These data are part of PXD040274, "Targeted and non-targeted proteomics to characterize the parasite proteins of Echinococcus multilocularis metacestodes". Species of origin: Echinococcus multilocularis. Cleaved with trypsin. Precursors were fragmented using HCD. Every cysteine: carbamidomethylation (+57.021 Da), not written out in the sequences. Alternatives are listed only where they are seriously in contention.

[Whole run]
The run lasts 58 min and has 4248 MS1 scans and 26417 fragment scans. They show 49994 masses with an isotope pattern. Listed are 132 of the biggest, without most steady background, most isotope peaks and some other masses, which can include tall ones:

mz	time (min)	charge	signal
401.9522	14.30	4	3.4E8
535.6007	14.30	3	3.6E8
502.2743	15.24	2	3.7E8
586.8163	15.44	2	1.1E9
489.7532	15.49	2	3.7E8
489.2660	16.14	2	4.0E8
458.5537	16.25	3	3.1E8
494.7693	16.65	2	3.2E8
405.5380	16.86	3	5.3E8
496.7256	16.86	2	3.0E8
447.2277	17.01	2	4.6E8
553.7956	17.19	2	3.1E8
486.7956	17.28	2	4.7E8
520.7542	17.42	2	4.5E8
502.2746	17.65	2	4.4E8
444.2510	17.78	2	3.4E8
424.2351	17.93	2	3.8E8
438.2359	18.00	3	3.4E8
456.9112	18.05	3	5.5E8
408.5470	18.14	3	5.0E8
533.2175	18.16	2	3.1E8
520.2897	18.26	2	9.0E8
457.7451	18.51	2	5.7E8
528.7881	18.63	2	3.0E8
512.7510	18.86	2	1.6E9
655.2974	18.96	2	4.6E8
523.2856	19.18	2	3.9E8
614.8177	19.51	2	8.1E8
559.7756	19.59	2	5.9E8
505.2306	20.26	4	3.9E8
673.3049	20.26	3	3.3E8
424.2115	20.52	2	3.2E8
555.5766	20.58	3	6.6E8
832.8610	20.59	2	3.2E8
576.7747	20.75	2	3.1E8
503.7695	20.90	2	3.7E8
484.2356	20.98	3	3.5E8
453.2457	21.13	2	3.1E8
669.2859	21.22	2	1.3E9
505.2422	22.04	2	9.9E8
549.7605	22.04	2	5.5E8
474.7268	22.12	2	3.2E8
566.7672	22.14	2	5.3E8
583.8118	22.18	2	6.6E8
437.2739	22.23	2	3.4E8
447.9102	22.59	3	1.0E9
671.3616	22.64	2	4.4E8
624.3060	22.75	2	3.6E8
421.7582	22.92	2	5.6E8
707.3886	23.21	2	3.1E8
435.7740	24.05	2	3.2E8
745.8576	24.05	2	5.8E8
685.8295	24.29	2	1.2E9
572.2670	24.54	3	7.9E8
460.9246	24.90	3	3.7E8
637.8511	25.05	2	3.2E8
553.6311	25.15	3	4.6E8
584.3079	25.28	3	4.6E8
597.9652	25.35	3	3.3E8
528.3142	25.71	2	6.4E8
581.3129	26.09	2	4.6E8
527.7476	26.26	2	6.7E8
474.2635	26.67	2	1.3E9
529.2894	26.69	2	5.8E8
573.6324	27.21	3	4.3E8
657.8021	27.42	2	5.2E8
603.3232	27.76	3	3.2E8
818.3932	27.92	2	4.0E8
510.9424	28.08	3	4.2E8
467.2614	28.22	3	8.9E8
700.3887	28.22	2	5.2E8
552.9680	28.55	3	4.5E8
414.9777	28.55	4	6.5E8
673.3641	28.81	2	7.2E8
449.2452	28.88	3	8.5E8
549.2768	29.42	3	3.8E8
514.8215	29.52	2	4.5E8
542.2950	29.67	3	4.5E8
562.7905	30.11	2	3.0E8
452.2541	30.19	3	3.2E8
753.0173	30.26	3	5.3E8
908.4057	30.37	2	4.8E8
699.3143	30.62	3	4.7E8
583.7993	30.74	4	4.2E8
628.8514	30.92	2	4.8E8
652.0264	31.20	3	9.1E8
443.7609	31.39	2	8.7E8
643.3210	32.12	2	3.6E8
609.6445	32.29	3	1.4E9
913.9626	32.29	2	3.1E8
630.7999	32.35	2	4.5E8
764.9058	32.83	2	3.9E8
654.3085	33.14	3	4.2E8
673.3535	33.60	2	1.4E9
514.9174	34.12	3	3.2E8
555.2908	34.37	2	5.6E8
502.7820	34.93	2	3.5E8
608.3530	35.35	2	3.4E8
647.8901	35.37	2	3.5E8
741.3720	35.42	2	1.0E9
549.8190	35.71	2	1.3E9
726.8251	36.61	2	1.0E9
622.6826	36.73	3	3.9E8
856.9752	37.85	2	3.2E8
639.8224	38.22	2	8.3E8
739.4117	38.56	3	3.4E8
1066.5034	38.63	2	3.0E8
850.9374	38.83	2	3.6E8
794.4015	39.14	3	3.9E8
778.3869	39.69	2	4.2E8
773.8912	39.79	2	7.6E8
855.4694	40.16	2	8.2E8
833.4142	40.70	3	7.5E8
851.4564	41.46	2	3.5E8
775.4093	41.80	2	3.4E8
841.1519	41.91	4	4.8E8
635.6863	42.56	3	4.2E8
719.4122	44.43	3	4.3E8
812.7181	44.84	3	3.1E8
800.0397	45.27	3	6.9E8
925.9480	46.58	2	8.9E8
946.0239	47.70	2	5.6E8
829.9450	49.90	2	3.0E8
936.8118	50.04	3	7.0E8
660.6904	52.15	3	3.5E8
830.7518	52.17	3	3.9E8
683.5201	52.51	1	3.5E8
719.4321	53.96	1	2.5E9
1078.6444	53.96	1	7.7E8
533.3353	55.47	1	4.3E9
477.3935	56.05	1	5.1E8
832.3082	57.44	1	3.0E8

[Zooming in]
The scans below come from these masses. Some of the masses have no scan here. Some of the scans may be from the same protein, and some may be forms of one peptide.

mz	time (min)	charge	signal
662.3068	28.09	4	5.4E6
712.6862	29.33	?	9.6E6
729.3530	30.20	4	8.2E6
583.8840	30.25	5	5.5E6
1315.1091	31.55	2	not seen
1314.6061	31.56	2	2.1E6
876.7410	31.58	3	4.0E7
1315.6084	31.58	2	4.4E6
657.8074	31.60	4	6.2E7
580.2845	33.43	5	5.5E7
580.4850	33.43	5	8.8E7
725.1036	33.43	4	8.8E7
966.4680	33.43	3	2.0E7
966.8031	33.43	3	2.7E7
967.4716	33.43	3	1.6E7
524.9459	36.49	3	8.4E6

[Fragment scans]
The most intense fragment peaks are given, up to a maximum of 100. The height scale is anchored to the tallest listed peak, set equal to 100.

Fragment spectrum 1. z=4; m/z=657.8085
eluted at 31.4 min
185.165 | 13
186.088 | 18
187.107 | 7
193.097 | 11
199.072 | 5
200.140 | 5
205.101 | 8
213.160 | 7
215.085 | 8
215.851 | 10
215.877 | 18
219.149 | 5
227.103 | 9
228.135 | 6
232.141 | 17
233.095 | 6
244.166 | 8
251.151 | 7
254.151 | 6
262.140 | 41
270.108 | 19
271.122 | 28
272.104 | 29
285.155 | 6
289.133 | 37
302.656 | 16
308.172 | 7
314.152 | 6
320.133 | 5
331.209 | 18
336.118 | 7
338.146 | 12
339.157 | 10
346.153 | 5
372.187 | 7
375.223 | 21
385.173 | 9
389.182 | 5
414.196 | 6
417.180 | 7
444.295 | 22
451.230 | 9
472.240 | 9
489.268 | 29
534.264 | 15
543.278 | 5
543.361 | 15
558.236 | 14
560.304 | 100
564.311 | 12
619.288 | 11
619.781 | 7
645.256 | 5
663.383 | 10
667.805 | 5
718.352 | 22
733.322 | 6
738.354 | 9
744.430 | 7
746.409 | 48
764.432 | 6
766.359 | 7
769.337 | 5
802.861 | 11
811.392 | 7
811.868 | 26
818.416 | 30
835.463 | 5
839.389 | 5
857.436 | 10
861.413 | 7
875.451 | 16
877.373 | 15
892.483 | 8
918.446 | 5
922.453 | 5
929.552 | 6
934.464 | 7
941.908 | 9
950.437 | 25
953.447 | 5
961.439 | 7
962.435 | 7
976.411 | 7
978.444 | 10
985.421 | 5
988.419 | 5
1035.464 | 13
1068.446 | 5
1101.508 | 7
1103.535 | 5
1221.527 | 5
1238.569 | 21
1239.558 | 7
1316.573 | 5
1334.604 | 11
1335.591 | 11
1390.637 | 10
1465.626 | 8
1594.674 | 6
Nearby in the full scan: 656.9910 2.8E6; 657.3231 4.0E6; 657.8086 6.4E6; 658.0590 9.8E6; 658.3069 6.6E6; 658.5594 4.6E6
Annotation:
262.140  y2
375.223  y3
489.268  y4
560.304  y5
746.409  y7
875.451  y8
1390.637  y13
289.133  b2
558.236  b5
988.419  b9
1101.508  b10
1238.569  b11
619.781  b11++
1335.591  b12
811.868  b15++
877.373  b16++
941.908  b17++
985.421  b18++
472.240  y4-NH3
543.278  y5-NH3
857.436  y8-H2O
953.447  y18-H2O++
271.122  b2-H2O
272.104  b2-NH3
1221.527  b11-NH3
802.861  b15-H2O++
976.411  b18-H2O++
186.088  int AN
187.107  int SV
200.140  int NI-CO
227.103  int PE
228.135  int NI
251.151  int LH
270.108  int PGD
285.155  int VAN
372.187  int SVAN
385.173  int PETG
414.196  int ANID
417.180  int PGDF
645.256  int PETGME
Peptide matches:
1. CKPGDFGPELHPETGMESVANIDK	99%
Likely interfering peptide: EAHILVTATGCCDVIVGR/3 at m/z 657.67, with y2 232.141, y3 331.209, b3 338.146, y4 444.295, b4 451.230, y5 543.361, b5 564.311, b6 663.383, b7 764.432, y7 818.416, b8 835.463, y8 978.444, y9 1035.464

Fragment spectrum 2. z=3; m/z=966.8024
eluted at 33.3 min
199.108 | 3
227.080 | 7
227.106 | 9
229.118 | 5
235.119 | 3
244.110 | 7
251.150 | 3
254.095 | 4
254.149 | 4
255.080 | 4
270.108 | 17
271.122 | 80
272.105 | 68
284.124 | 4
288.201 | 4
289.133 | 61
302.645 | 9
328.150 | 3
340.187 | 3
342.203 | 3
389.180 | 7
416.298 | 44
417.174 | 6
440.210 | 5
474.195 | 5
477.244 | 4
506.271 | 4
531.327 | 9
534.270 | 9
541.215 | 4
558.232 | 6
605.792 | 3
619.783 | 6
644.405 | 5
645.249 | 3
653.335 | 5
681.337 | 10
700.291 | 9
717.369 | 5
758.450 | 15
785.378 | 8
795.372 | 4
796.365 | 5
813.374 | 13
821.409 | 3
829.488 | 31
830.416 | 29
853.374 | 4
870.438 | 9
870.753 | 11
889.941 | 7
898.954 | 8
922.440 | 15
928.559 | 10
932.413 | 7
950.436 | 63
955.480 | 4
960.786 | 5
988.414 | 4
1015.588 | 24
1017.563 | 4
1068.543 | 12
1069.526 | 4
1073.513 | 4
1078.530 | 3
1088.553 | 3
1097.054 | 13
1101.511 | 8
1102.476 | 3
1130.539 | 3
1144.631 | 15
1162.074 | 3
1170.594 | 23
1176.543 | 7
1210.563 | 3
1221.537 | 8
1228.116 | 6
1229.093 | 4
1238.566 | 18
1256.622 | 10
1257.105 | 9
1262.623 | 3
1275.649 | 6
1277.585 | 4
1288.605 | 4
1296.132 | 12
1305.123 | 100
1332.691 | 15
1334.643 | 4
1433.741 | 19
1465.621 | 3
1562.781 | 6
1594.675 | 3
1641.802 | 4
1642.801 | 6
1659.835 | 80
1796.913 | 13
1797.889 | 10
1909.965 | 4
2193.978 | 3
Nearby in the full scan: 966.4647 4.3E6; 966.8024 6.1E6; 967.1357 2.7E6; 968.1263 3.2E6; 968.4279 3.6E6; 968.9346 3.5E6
Annotation:
288.201  y2
416.298  y3
531.327  y4
644.405  y5
758.450  y6
829.488  y7
928.559  y8
1015.588  y9
1144.631  y10
1275.649  y11
1332.691  y12
1433.741  y13
717.369  y13++
1562.781  y14
1659.835  y15
830.416  y15++
1796.913  y16
898.954  y16++
1909.965  y17
955.480  y17++
1068.543  y19++
1097.054  y20++
1170.594  y21++
1228.116  y22++
1256.622  y23++
1305.123  y24++
289.133  b2
558.232  b5
988.414  b9
1101.511  b10
1238.566  b11
619.783  b11++
1641.802  y15-H2O
1642.801  y15-NH3
821.409  y15-H2O++
889.941  y16-H2O++
1088.553  y20-NH3++
1162.074  y21-NH3++
1296.132  y24-H2O++
271.122  b2-H2O
272.105  b2-NH3
541.215  b5-NH3
1221.537  b11-NH3
1073.513  a10
1210.563  a11
960.786  parent-NH3+++
229.118  int ID
235.119  int HP
251.150  int LH
270.108  int PGD
284.124  int GPE
328.150  int PET
340.187  int PEL
417.174  int PGDF
474.195  int PGDFG
477.244  int PELH
645.249  int PETGME
Peptide matches:
1. CKPGDFGPELHPETGMESVANIDKLR via the M+1 peak	99%

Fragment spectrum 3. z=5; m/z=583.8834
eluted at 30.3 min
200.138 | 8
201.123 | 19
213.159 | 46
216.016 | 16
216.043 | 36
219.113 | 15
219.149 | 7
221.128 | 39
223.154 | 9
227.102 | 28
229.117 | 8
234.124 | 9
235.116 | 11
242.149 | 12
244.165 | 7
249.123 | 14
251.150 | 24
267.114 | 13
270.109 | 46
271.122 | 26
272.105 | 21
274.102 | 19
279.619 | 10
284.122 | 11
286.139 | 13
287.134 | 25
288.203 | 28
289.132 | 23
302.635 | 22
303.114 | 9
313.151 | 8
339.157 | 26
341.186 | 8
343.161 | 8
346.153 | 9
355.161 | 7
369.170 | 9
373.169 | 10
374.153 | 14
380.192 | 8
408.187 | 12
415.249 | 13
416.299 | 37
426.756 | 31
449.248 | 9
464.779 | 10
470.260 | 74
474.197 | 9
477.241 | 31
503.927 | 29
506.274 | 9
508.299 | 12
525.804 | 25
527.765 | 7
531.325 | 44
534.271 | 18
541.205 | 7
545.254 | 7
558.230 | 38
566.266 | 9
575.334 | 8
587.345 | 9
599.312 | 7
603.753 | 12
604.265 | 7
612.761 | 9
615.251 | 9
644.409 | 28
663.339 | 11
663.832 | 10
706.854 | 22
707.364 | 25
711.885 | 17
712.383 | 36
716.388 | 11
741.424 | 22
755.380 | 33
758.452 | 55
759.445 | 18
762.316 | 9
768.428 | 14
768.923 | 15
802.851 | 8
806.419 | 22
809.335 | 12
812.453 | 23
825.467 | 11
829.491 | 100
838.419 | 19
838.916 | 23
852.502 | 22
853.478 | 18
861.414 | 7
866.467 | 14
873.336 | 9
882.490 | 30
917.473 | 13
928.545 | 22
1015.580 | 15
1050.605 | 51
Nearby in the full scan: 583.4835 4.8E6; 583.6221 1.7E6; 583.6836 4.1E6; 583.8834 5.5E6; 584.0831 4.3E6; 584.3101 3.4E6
Annotation:
288.203  y2
416.299  y3
531.325  y4
644.409  y5
758.452  y6
829.491  y7
415.249  y7++
928.545  y8
464.779  y8++
1015.580  y9
508.299  y9++
838.419  y15++
289.132  b2
558.230  b5
279.619  b5++
762.316  b7
200.138  y3-NH3++
741.424  y6-NH3
812.453  y7-NH3
806.419  y15-CH4SO++
271.122  b2-H2O
272.105  b2-NH3
541.205  b5-NH3
802.851  b15-H2O++
270.109  int PGD
284.122  int GPE
343.161  int NID
380.192  int ELH
474.197  int PGDFG
838.916  y15++ 13C
Peptide matches:
1. CKPGDFGPELHPETGM(+15.99)ESVANIDKLR via the M+2 peak	90%

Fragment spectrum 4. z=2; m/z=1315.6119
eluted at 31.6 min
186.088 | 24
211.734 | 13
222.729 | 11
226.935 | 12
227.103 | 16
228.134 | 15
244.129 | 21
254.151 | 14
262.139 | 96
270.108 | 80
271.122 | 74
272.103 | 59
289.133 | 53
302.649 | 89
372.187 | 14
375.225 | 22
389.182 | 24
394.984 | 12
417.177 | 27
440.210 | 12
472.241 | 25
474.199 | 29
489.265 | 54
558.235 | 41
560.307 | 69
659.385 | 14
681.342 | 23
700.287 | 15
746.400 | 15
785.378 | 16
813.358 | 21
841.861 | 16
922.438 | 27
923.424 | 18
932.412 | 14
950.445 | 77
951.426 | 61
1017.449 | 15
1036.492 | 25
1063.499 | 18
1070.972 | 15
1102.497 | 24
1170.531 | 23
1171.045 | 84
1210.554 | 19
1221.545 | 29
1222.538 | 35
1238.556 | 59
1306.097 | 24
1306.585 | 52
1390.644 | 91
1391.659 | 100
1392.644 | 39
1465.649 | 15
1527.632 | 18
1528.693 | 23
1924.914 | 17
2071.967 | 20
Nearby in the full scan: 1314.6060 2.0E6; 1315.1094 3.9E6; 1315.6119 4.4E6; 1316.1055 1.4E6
Annotation:
262.139  y2
375.225  y3
489.265  y4
560.307  y5
659.385  y6
746.400  y7
1063.499  y10
1390.644  y13
1170.531  y22++
289.133  b2
558.235  b5
1238.556  b11
244.129  y2-H2O
472.241  y4-NH3
271.122  b2-H2O
272.103  b2-NH3
1221.545  b11-NH3
1306.097  parent-NH3++
186.088  int AN
227.103  int PE
228.134  int NI
270.108  int PGD
372.187  int SVAN
417.177  int PGDF
474.199  int PGDFG
1391.659  y13 13C
Peptide matches:
1. CKPGDFGPELHPETGMESVANIDK via the M+2 peak	90%

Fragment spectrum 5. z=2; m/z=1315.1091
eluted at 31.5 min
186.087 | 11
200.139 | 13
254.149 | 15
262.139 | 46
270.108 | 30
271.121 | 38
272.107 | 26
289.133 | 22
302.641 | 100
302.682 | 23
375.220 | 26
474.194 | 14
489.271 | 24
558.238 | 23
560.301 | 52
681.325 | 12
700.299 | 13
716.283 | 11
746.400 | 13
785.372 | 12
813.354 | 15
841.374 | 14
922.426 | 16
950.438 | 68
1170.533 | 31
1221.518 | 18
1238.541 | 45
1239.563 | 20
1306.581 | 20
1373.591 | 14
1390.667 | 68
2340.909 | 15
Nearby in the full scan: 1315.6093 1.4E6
Annotation:
262.139  y2
375.220  y3
489.271  y4
560.301  y5
746.400  y7
1390.667  y13
1170.533  y22++
289.133  b2
558.238  b5
1238.541  b11
271.121  b2-H2O
272.107  b2-NH3
841.374  b8-H2O
1221.518  b11-NH3
186.087  int AN
270.108  int PGD
474.194  int PGDFG
Peptide matches:
1. CKPGDFGPELHPETGMESVANIDK via the M+1 peak	90%

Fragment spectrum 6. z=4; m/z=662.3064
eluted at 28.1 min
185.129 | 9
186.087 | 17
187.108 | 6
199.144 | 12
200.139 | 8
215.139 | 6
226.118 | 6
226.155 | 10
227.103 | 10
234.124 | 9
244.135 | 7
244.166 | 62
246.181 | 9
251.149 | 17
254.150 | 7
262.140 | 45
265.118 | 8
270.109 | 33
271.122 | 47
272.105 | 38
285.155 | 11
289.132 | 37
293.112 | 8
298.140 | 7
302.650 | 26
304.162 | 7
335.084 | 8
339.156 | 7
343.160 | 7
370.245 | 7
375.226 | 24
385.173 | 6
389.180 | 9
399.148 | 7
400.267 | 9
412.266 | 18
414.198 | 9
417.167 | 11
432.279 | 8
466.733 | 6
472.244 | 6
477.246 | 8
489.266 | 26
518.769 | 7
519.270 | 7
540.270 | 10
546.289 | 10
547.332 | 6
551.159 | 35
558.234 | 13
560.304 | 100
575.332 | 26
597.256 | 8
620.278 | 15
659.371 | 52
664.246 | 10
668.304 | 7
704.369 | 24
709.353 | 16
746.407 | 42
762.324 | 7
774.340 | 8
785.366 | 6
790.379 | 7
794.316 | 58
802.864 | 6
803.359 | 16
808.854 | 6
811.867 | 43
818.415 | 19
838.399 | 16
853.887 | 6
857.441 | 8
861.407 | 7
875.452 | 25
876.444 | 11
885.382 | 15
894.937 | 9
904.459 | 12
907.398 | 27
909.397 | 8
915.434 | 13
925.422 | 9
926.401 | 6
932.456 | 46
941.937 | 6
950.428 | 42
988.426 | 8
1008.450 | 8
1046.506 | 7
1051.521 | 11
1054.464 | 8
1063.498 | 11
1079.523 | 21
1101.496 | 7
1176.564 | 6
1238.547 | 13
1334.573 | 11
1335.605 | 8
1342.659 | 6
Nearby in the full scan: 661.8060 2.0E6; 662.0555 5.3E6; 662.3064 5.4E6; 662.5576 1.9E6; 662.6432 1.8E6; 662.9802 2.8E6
Annotation:
262.140  y2
375.226  y3
489.266  y4
560.304  y5
659.371  y6
746.407  y7
875.452  y8
1079.523  y10
941.937  y17++
289.132  b2
558.234  b5
762.324  b7
988.426  b9
1101.496  b10
1238.547  b11
1335.605  b12
668.304  b12++
811.867  b15++
885.382  b16++
472.244  y4-NH3
857.441  y8-H2O
271.122  b2-H2O
272.105  b2-NH3
774.340  b14-H2O++
802.864  b15-H2O++
803.359  b15-NH3++
270.109  int PGD
285.155  int VAN
343.160  int NID
385.173  int PETG
414.198  int ANID
477.246  int PELH
Peptide matches:
1. CKPGDFGPELHPETGM(+15.99)ESVANIDK via the M+2 peak	99%

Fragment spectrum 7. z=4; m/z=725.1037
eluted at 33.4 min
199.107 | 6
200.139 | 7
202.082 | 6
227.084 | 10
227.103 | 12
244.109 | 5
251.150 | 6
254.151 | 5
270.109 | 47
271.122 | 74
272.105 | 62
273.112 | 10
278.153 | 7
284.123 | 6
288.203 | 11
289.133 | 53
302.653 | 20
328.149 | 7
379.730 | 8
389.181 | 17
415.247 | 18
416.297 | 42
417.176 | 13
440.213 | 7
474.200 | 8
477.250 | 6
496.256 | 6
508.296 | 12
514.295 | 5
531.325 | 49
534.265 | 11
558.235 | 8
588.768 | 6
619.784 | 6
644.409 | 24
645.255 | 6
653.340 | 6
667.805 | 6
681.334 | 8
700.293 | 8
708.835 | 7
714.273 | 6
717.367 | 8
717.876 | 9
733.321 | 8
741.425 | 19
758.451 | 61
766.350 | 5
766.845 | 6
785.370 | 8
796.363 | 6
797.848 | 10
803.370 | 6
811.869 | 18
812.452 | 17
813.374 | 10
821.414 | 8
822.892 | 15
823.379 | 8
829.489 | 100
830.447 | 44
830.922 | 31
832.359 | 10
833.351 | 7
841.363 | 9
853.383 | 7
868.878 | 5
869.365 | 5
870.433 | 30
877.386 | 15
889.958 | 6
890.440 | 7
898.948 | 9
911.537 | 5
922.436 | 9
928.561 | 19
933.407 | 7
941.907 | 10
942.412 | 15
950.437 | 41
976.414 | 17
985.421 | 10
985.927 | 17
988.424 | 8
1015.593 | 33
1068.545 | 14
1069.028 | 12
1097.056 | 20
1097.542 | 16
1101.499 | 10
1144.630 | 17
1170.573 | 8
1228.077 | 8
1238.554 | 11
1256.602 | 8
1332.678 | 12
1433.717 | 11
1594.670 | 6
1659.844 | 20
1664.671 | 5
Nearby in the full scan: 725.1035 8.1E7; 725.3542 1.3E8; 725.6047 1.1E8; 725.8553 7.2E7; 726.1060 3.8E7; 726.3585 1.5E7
Compared with scan 1, this peptide measures about 269.18 Da heavier. The peaks in common include that scan's b9, b10, b11, b11++, b15++, b16++, b17++ and b18++. Shifted by that mass: that scan's y2 to 531.325 (y4 here), y3 to 644.409 (y5 here), y4 to 758.451 (y6 here), y5 to 829.489 (y7 here), y7 to 1015.593 (y9 here).
Annotation:
288.203  y2
416.297  y3
531.325  y4
644.409  y5
758.451  y6
379.730  y6++
829.489  y7
415.247  y7++
928.561  y8
1015.593  y9
508.296  y9++
1144.630  y10
1332.678  y12
1433.717  y13
717.367  y13++
1659.844  y15
898.948  y16++
1068.545  y19++
1097.056  y20++
1170.573  y21++
1228.077  y22++
1256.602  y23++
870.433  y24+++
289.133  b2
558.235  b5
988.424  b9
1101.499  b10
1238.554  b11
619.784  b11++
811.869  b15++
877.386  b16++
941.907  b17++
985.421  b18++
200.139  y3-NH3++
514.295  y4-NH3
741.425  y6-NH3
812.452  y7-NH3
911.537  y8-NH3
821.414  y15-H2O++
889.958  y16-H2O++
890.440  y16-NH3++
271.122  b2-H2O
272.105  b2-NH3
841.363  b8-H2O
868.878  b16-NH3++
933.407  b17-NH3++
976.414  b18-H2O++
199.107  int PE-CO
227.103  int PE
251.150  int LH
270.109  int PGD
284.123  int GPE
328.149  int PET
417.176  int PGDF
474.200  int PGDFG
645.255  int PETGME
942.412  b17++ 13C
985.927  b18++ 13C
Peptide matches:
1. CKPGDFGPELHPETGMESVANIDKLR	99%

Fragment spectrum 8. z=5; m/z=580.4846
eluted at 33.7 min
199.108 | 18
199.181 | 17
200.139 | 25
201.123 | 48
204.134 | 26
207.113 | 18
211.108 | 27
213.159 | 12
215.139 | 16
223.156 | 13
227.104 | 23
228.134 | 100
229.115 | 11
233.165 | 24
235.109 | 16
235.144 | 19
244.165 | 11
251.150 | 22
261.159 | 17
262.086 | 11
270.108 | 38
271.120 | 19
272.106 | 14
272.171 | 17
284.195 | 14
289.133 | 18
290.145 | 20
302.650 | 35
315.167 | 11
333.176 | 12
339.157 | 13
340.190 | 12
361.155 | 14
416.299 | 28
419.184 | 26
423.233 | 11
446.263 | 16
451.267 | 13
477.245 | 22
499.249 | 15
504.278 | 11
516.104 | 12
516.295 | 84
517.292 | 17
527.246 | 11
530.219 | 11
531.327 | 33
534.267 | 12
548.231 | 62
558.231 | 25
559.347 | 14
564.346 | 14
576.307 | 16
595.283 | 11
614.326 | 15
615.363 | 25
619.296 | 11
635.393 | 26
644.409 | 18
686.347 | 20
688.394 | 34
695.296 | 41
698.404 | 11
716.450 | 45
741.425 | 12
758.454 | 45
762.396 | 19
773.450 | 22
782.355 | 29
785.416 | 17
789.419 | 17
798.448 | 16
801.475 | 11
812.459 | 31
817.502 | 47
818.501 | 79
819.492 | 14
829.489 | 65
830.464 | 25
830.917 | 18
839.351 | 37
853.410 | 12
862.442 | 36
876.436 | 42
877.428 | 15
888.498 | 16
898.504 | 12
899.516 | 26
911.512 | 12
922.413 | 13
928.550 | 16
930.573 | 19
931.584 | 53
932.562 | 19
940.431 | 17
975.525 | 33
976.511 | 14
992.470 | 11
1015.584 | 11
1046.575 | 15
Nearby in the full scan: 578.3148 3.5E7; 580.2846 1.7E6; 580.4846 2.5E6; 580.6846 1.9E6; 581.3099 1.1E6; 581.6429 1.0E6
Annotation:
416.299  y3
531.327  y4
644.409  y5
758.454  y6
829.489  y7
928.550  y8
1015.584  y9
289.133  b2
558.231  b5
200.139  y3-NH3++
741.425  y6-NH3
812.459  y7-NH3
271.120  b2-H2O
272.106  b2-NH3
Peptide matches:
1. CKPGDFGPELHPETGMESVANIDKLR via the M+1 peak	90%

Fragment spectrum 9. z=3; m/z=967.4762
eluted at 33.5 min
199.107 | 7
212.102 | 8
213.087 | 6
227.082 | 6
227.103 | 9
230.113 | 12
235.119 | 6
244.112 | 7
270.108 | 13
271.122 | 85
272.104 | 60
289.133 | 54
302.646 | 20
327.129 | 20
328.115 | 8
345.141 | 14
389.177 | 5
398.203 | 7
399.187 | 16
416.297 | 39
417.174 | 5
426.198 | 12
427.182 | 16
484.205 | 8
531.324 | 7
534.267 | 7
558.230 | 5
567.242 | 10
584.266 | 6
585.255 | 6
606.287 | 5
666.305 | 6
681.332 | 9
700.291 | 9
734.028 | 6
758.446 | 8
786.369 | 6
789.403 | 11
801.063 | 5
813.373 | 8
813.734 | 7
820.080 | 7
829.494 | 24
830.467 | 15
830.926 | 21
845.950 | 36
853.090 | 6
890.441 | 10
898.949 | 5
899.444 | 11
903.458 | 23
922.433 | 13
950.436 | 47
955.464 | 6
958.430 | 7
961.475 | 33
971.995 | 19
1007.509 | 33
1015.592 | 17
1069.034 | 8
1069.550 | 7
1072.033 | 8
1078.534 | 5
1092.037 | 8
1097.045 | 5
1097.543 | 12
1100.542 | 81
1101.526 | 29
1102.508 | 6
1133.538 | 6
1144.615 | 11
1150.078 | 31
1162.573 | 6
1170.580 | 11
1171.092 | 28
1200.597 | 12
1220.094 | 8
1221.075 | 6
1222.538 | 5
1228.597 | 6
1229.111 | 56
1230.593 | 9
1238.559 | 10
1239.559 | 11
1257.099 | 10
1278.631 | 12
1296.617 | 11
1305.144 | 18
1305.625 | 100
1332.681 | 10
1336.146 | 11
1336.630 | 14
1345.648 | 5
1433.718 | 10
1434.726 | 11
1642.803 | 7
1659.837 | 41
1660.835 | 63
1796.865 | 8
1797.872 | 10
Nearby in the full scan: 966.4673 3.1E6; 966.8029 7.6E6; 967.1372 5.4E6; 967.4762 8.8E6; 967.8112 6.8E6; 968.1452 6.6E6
Annotation:
416.297  y3
531.324  y4
758.446  y6
829.494  y7
1015.592  y9
1144.615  y10
1332.681  y12
1433.718  y13
1659.837  y15
1796.865  y16
898.949  y16++
1097.045  y20++
1170.580  y21++
1305.144  y24++
289.133  b2
558.230  b5
1238.559  b11
1305.625  b24++
1642.803  y15-NH3
890.441  y16-NH3++
271.122  b2-H2O
272.104  b2-NH3
1296.617  b24-H2O++
270.108  int PGD
398.203  int KPGD
417.174  int PGDF
899.444  y16++ 13C
1097.543  y20++ 13C
1239.559  b11 13C
1434.726  y13 13C
1660.835  y15 13C
1797.872  y16 13C
Peptide matches:
1. CKPGDFGPELHPETGMESVANIDKLR via the M+3 peak	98%

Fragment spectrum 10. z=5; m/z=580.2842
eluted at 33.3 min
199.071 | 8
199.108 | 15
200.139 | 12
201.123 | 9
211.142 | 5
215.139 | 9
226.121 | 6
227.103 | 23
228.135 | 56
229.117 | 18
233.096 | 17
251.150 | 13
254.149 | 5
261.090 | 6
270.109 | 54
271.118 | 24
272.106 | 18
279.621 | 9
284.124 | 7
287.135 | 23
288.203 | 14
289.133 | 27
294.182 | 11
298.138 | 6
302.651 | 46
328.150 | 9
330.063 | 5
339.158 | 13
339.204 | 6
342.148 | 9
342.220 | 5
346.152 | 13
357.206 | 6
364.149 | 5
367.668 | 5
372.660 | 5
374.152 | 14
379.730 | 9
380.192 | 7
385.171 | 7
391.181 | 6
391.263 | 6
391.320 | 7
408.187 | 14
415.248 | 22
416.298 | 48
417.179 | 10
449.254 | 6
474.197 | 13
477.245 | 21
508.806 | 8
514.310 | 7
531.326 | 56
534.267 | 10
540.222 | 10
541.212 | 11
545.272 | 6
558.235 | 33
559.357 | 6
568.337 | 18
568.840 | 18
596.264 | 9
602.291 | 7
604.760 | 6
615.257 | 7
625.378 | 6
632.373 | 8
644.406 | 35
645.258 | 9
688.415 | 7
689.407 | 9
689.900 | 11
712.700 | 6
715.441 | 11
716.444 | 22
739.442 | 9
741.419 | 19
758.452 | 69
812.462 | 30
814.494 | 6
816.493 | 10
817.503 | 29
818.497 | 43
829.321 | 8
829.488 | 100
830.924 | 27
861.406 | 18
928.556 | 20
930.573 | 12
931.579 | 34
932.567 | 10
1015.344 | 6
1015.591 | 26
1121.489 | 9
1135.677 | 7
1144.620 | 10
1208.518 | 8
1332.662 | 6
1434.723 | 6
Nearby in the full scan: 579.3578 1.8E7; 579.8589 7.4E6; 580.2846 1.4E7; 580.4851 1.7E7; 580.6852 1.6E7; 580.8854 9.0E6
The same neutral mass as scan 7, in a different charge state and at about the same time. The peaks in common include scan 7's y4, y5, y6, y6++, y7, y7++, y8 and y9.
Annotation:
288.203  y2
416.298  y3
531.326  y4
644.406  y5
758.452  y6
379.730  y6++
829.488  y7
415.248  y7++
928.556  y8
1015.591  y9
339.204  y9+++
712.700  y19+++
289.133  b2
558.235  b5
279.621  b5++
200.139  y3-NH3++
741.419  y6-NH3
812.462  y7-NH3
272.106  b2-NH3
540.222  b5-H2O
541.212  b5-NH3
372.660  b7-H2O++
270.109  int PGD
284.124  int GPE
328.150  int PET
380.192  int ELH
385.171  int PETG
417.179  int PGDF
474.197  int PGDFG
477.245  int PELH
645.258  int PETGME
Peptide matches:
1. CKPGDFGPELHPETGMESVANIDKLR	90%

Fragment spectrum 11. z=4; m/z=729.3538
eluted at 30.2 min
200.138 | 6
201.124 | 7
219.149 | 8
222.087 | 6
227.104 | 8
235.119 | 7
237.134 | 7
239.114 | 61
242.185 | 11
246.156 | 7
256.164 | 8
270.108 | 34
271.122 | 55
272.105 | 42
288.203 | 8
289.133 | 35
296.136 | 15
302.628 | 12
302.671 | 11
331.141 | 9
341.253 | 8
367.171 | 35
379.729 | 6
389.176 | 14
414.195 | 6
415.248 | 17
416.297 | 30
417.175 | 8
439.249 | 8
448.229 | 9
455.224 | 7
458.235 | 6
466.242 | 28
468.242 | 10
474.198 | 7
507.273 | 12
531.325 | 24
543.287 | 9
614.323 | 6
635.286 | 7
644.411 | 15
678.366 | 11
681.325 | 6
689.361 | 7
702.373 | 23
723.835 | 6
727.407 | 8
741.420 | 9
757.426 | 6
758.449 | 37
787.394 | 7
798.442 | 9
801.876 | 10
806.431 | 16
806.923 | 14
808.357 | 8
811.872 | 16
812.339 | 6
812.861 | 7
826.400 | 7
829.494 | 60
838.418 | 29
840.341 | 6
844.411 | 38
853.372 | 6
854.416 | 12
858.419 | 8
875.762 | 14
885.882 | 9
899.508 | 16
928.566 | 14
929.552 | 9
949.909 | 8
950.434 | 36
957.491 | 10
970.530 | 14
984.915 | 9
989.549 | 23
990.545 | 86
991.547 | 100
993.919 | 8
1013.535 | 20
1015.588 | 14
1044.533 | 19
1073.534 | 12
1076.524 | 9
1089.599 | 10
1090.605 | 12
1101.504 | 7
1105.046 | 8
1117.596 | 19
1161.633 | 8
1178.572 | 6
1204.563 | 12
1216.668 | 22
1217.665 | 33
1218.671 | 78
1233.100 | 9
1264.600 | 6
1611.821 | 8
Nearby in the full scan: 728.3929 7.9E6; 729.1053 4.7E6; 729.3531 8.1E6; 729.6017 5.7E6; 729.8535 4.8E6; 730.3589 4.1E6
Annotation:
288.203  y2
416.297  y3
531.325  y4
644.411  y5
758.449  y6
379.729  y6++
829.494  y7
415.248  y7++
928.566  y8
1015.588  y9
838.418  y15++
1076.524  y19++
1105.046  y20++
1178.572  y21++
1264.600  y23++
875.762  y24+++
289.133  b2
1101.504  b10
811.872  b15++
949.909  b17++
200.138  y3-NH3++
741.420  y6-NH3
1044.533  y19-CH4SO++
271.122  b2-H2O
272.105  b2-NH3
723.835  b13-H2O++
984.915  b18-NH3++
270.108  int PGD
414.195  int ANID
417.175  int PGDF
474.198  int PGDFG
Peptide matches:
1. CKPGDFGPELHPETGM(+15.99)ESVANIDKLR via the M+1 peak	99%

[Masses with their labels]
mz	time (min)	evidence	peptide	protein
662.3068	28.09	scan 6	CKPGDFGPELHPETGM(+15.99)ESVANIDK via the M+2 peak	Succinate dehydrogenase [ubiquinone] flavoprotein subunit, mitochondrial (A0A068Y498)
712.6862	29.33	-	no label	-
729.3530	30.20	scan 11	CKPGDFGPELHPETGM(+15.99)ESVANIDKLR via the M+1 peak	Succinate dehydrogenase [ubiquinone] flavoprotein subunit, mitochondrial (A0A068Y498)
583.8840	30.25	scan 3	CKPGDFGPELHPETGM(+15.99)ESVANIDKLR via the M+2 peak	Succinate dehydrogenase [ubiquinone] flavoprotein subunit, mitochondrial (A0A068Y498)
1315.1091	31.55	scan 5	CKPGDFGPELHPETGMESVANIDK via the M+1 peak	Succinate dehydrogenase [ubiquinone] flavoprotein subunit, mitochondrial (A0A068Y498)
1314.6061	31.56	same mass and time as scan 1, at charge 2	CKPGDFGPELHPETGMESVANIDK	Succinate dehydrogenase [ubiquinone] flavoprotein subunit, mitochondrial (A0A068Y498)
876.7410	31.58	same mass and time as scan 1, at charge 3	CKPGDFGPELHPETGMESVANIDK	Succinate dehydrogenase [ubiquinone] flavoprotein subunit, mitochondrial (A0A068Y498)
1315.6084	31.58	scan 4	CKPGDFGPELHPETGMESVANIDK via the M+2 peak	Succinate dehydrogenase [ubiquinone] flavoprotein subunit, mitochondrial (A0A068Y498)
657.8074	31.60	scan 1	CKPGDFGPELHPETGMESVANIDK	Succinate dehydrogenase [ubiquinone] flavoprotein subunit, mitochondrial (A0A068Y498)
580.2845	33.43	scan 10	CKPGDFGPELHPETGMESVANIDKLR	Succinate dehydrogenase [ubiquinone] flavoprotein subunit, mitochondrial (A0A068Y498)
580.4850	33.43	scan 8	CKPGDFGPELHPETGMESVANIDKLR via the M+1 peak	Succinate dehydrogenase [ubiquinone] flavoprotein subunit, mitochondrial (A0A068Y498)
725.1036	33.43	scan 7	CKPGDFGPELHPETGMESVANIDKLR	Succinate dehydrogenase [ubiquinone] flavoprotein subunit, mitochondrial (A0A068Y498)
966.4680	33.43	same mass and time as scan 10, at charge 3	CKPGDFGPELHPETGMESVANIDKLR	Succinate dehydrogenase [ubiquinone] flavoprotein subunit, mitochondrial (A0A068Y498)
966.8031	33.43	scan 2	CKPGDFGPELHPETGMESVANIDKLR via the M+1 peak	Succinate dehydrogenase [ubiquinone] flavoprotein subunit, mitochondrial (A0A068Y498)
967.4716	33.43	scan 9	CKPGDFGPELHPETGMESVANIDKLR via the M+3 peak	Succinate dehydrogenase [ubiquinone] flavoprotein subunit, mitochondrial (A0A068Y498)
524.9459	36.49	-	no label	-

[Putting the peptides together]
- Scans 1, 2, 3, 4, 5, 6, 7, 8, 9, 10 and 11: 2 peptides of Succinate dehydrogenase [ubiquinone] flavoprotein subunit, mitochondrial (EmuJ_000422600, A0A068Y498). These scans cover residues 471-496 of its 661 residues.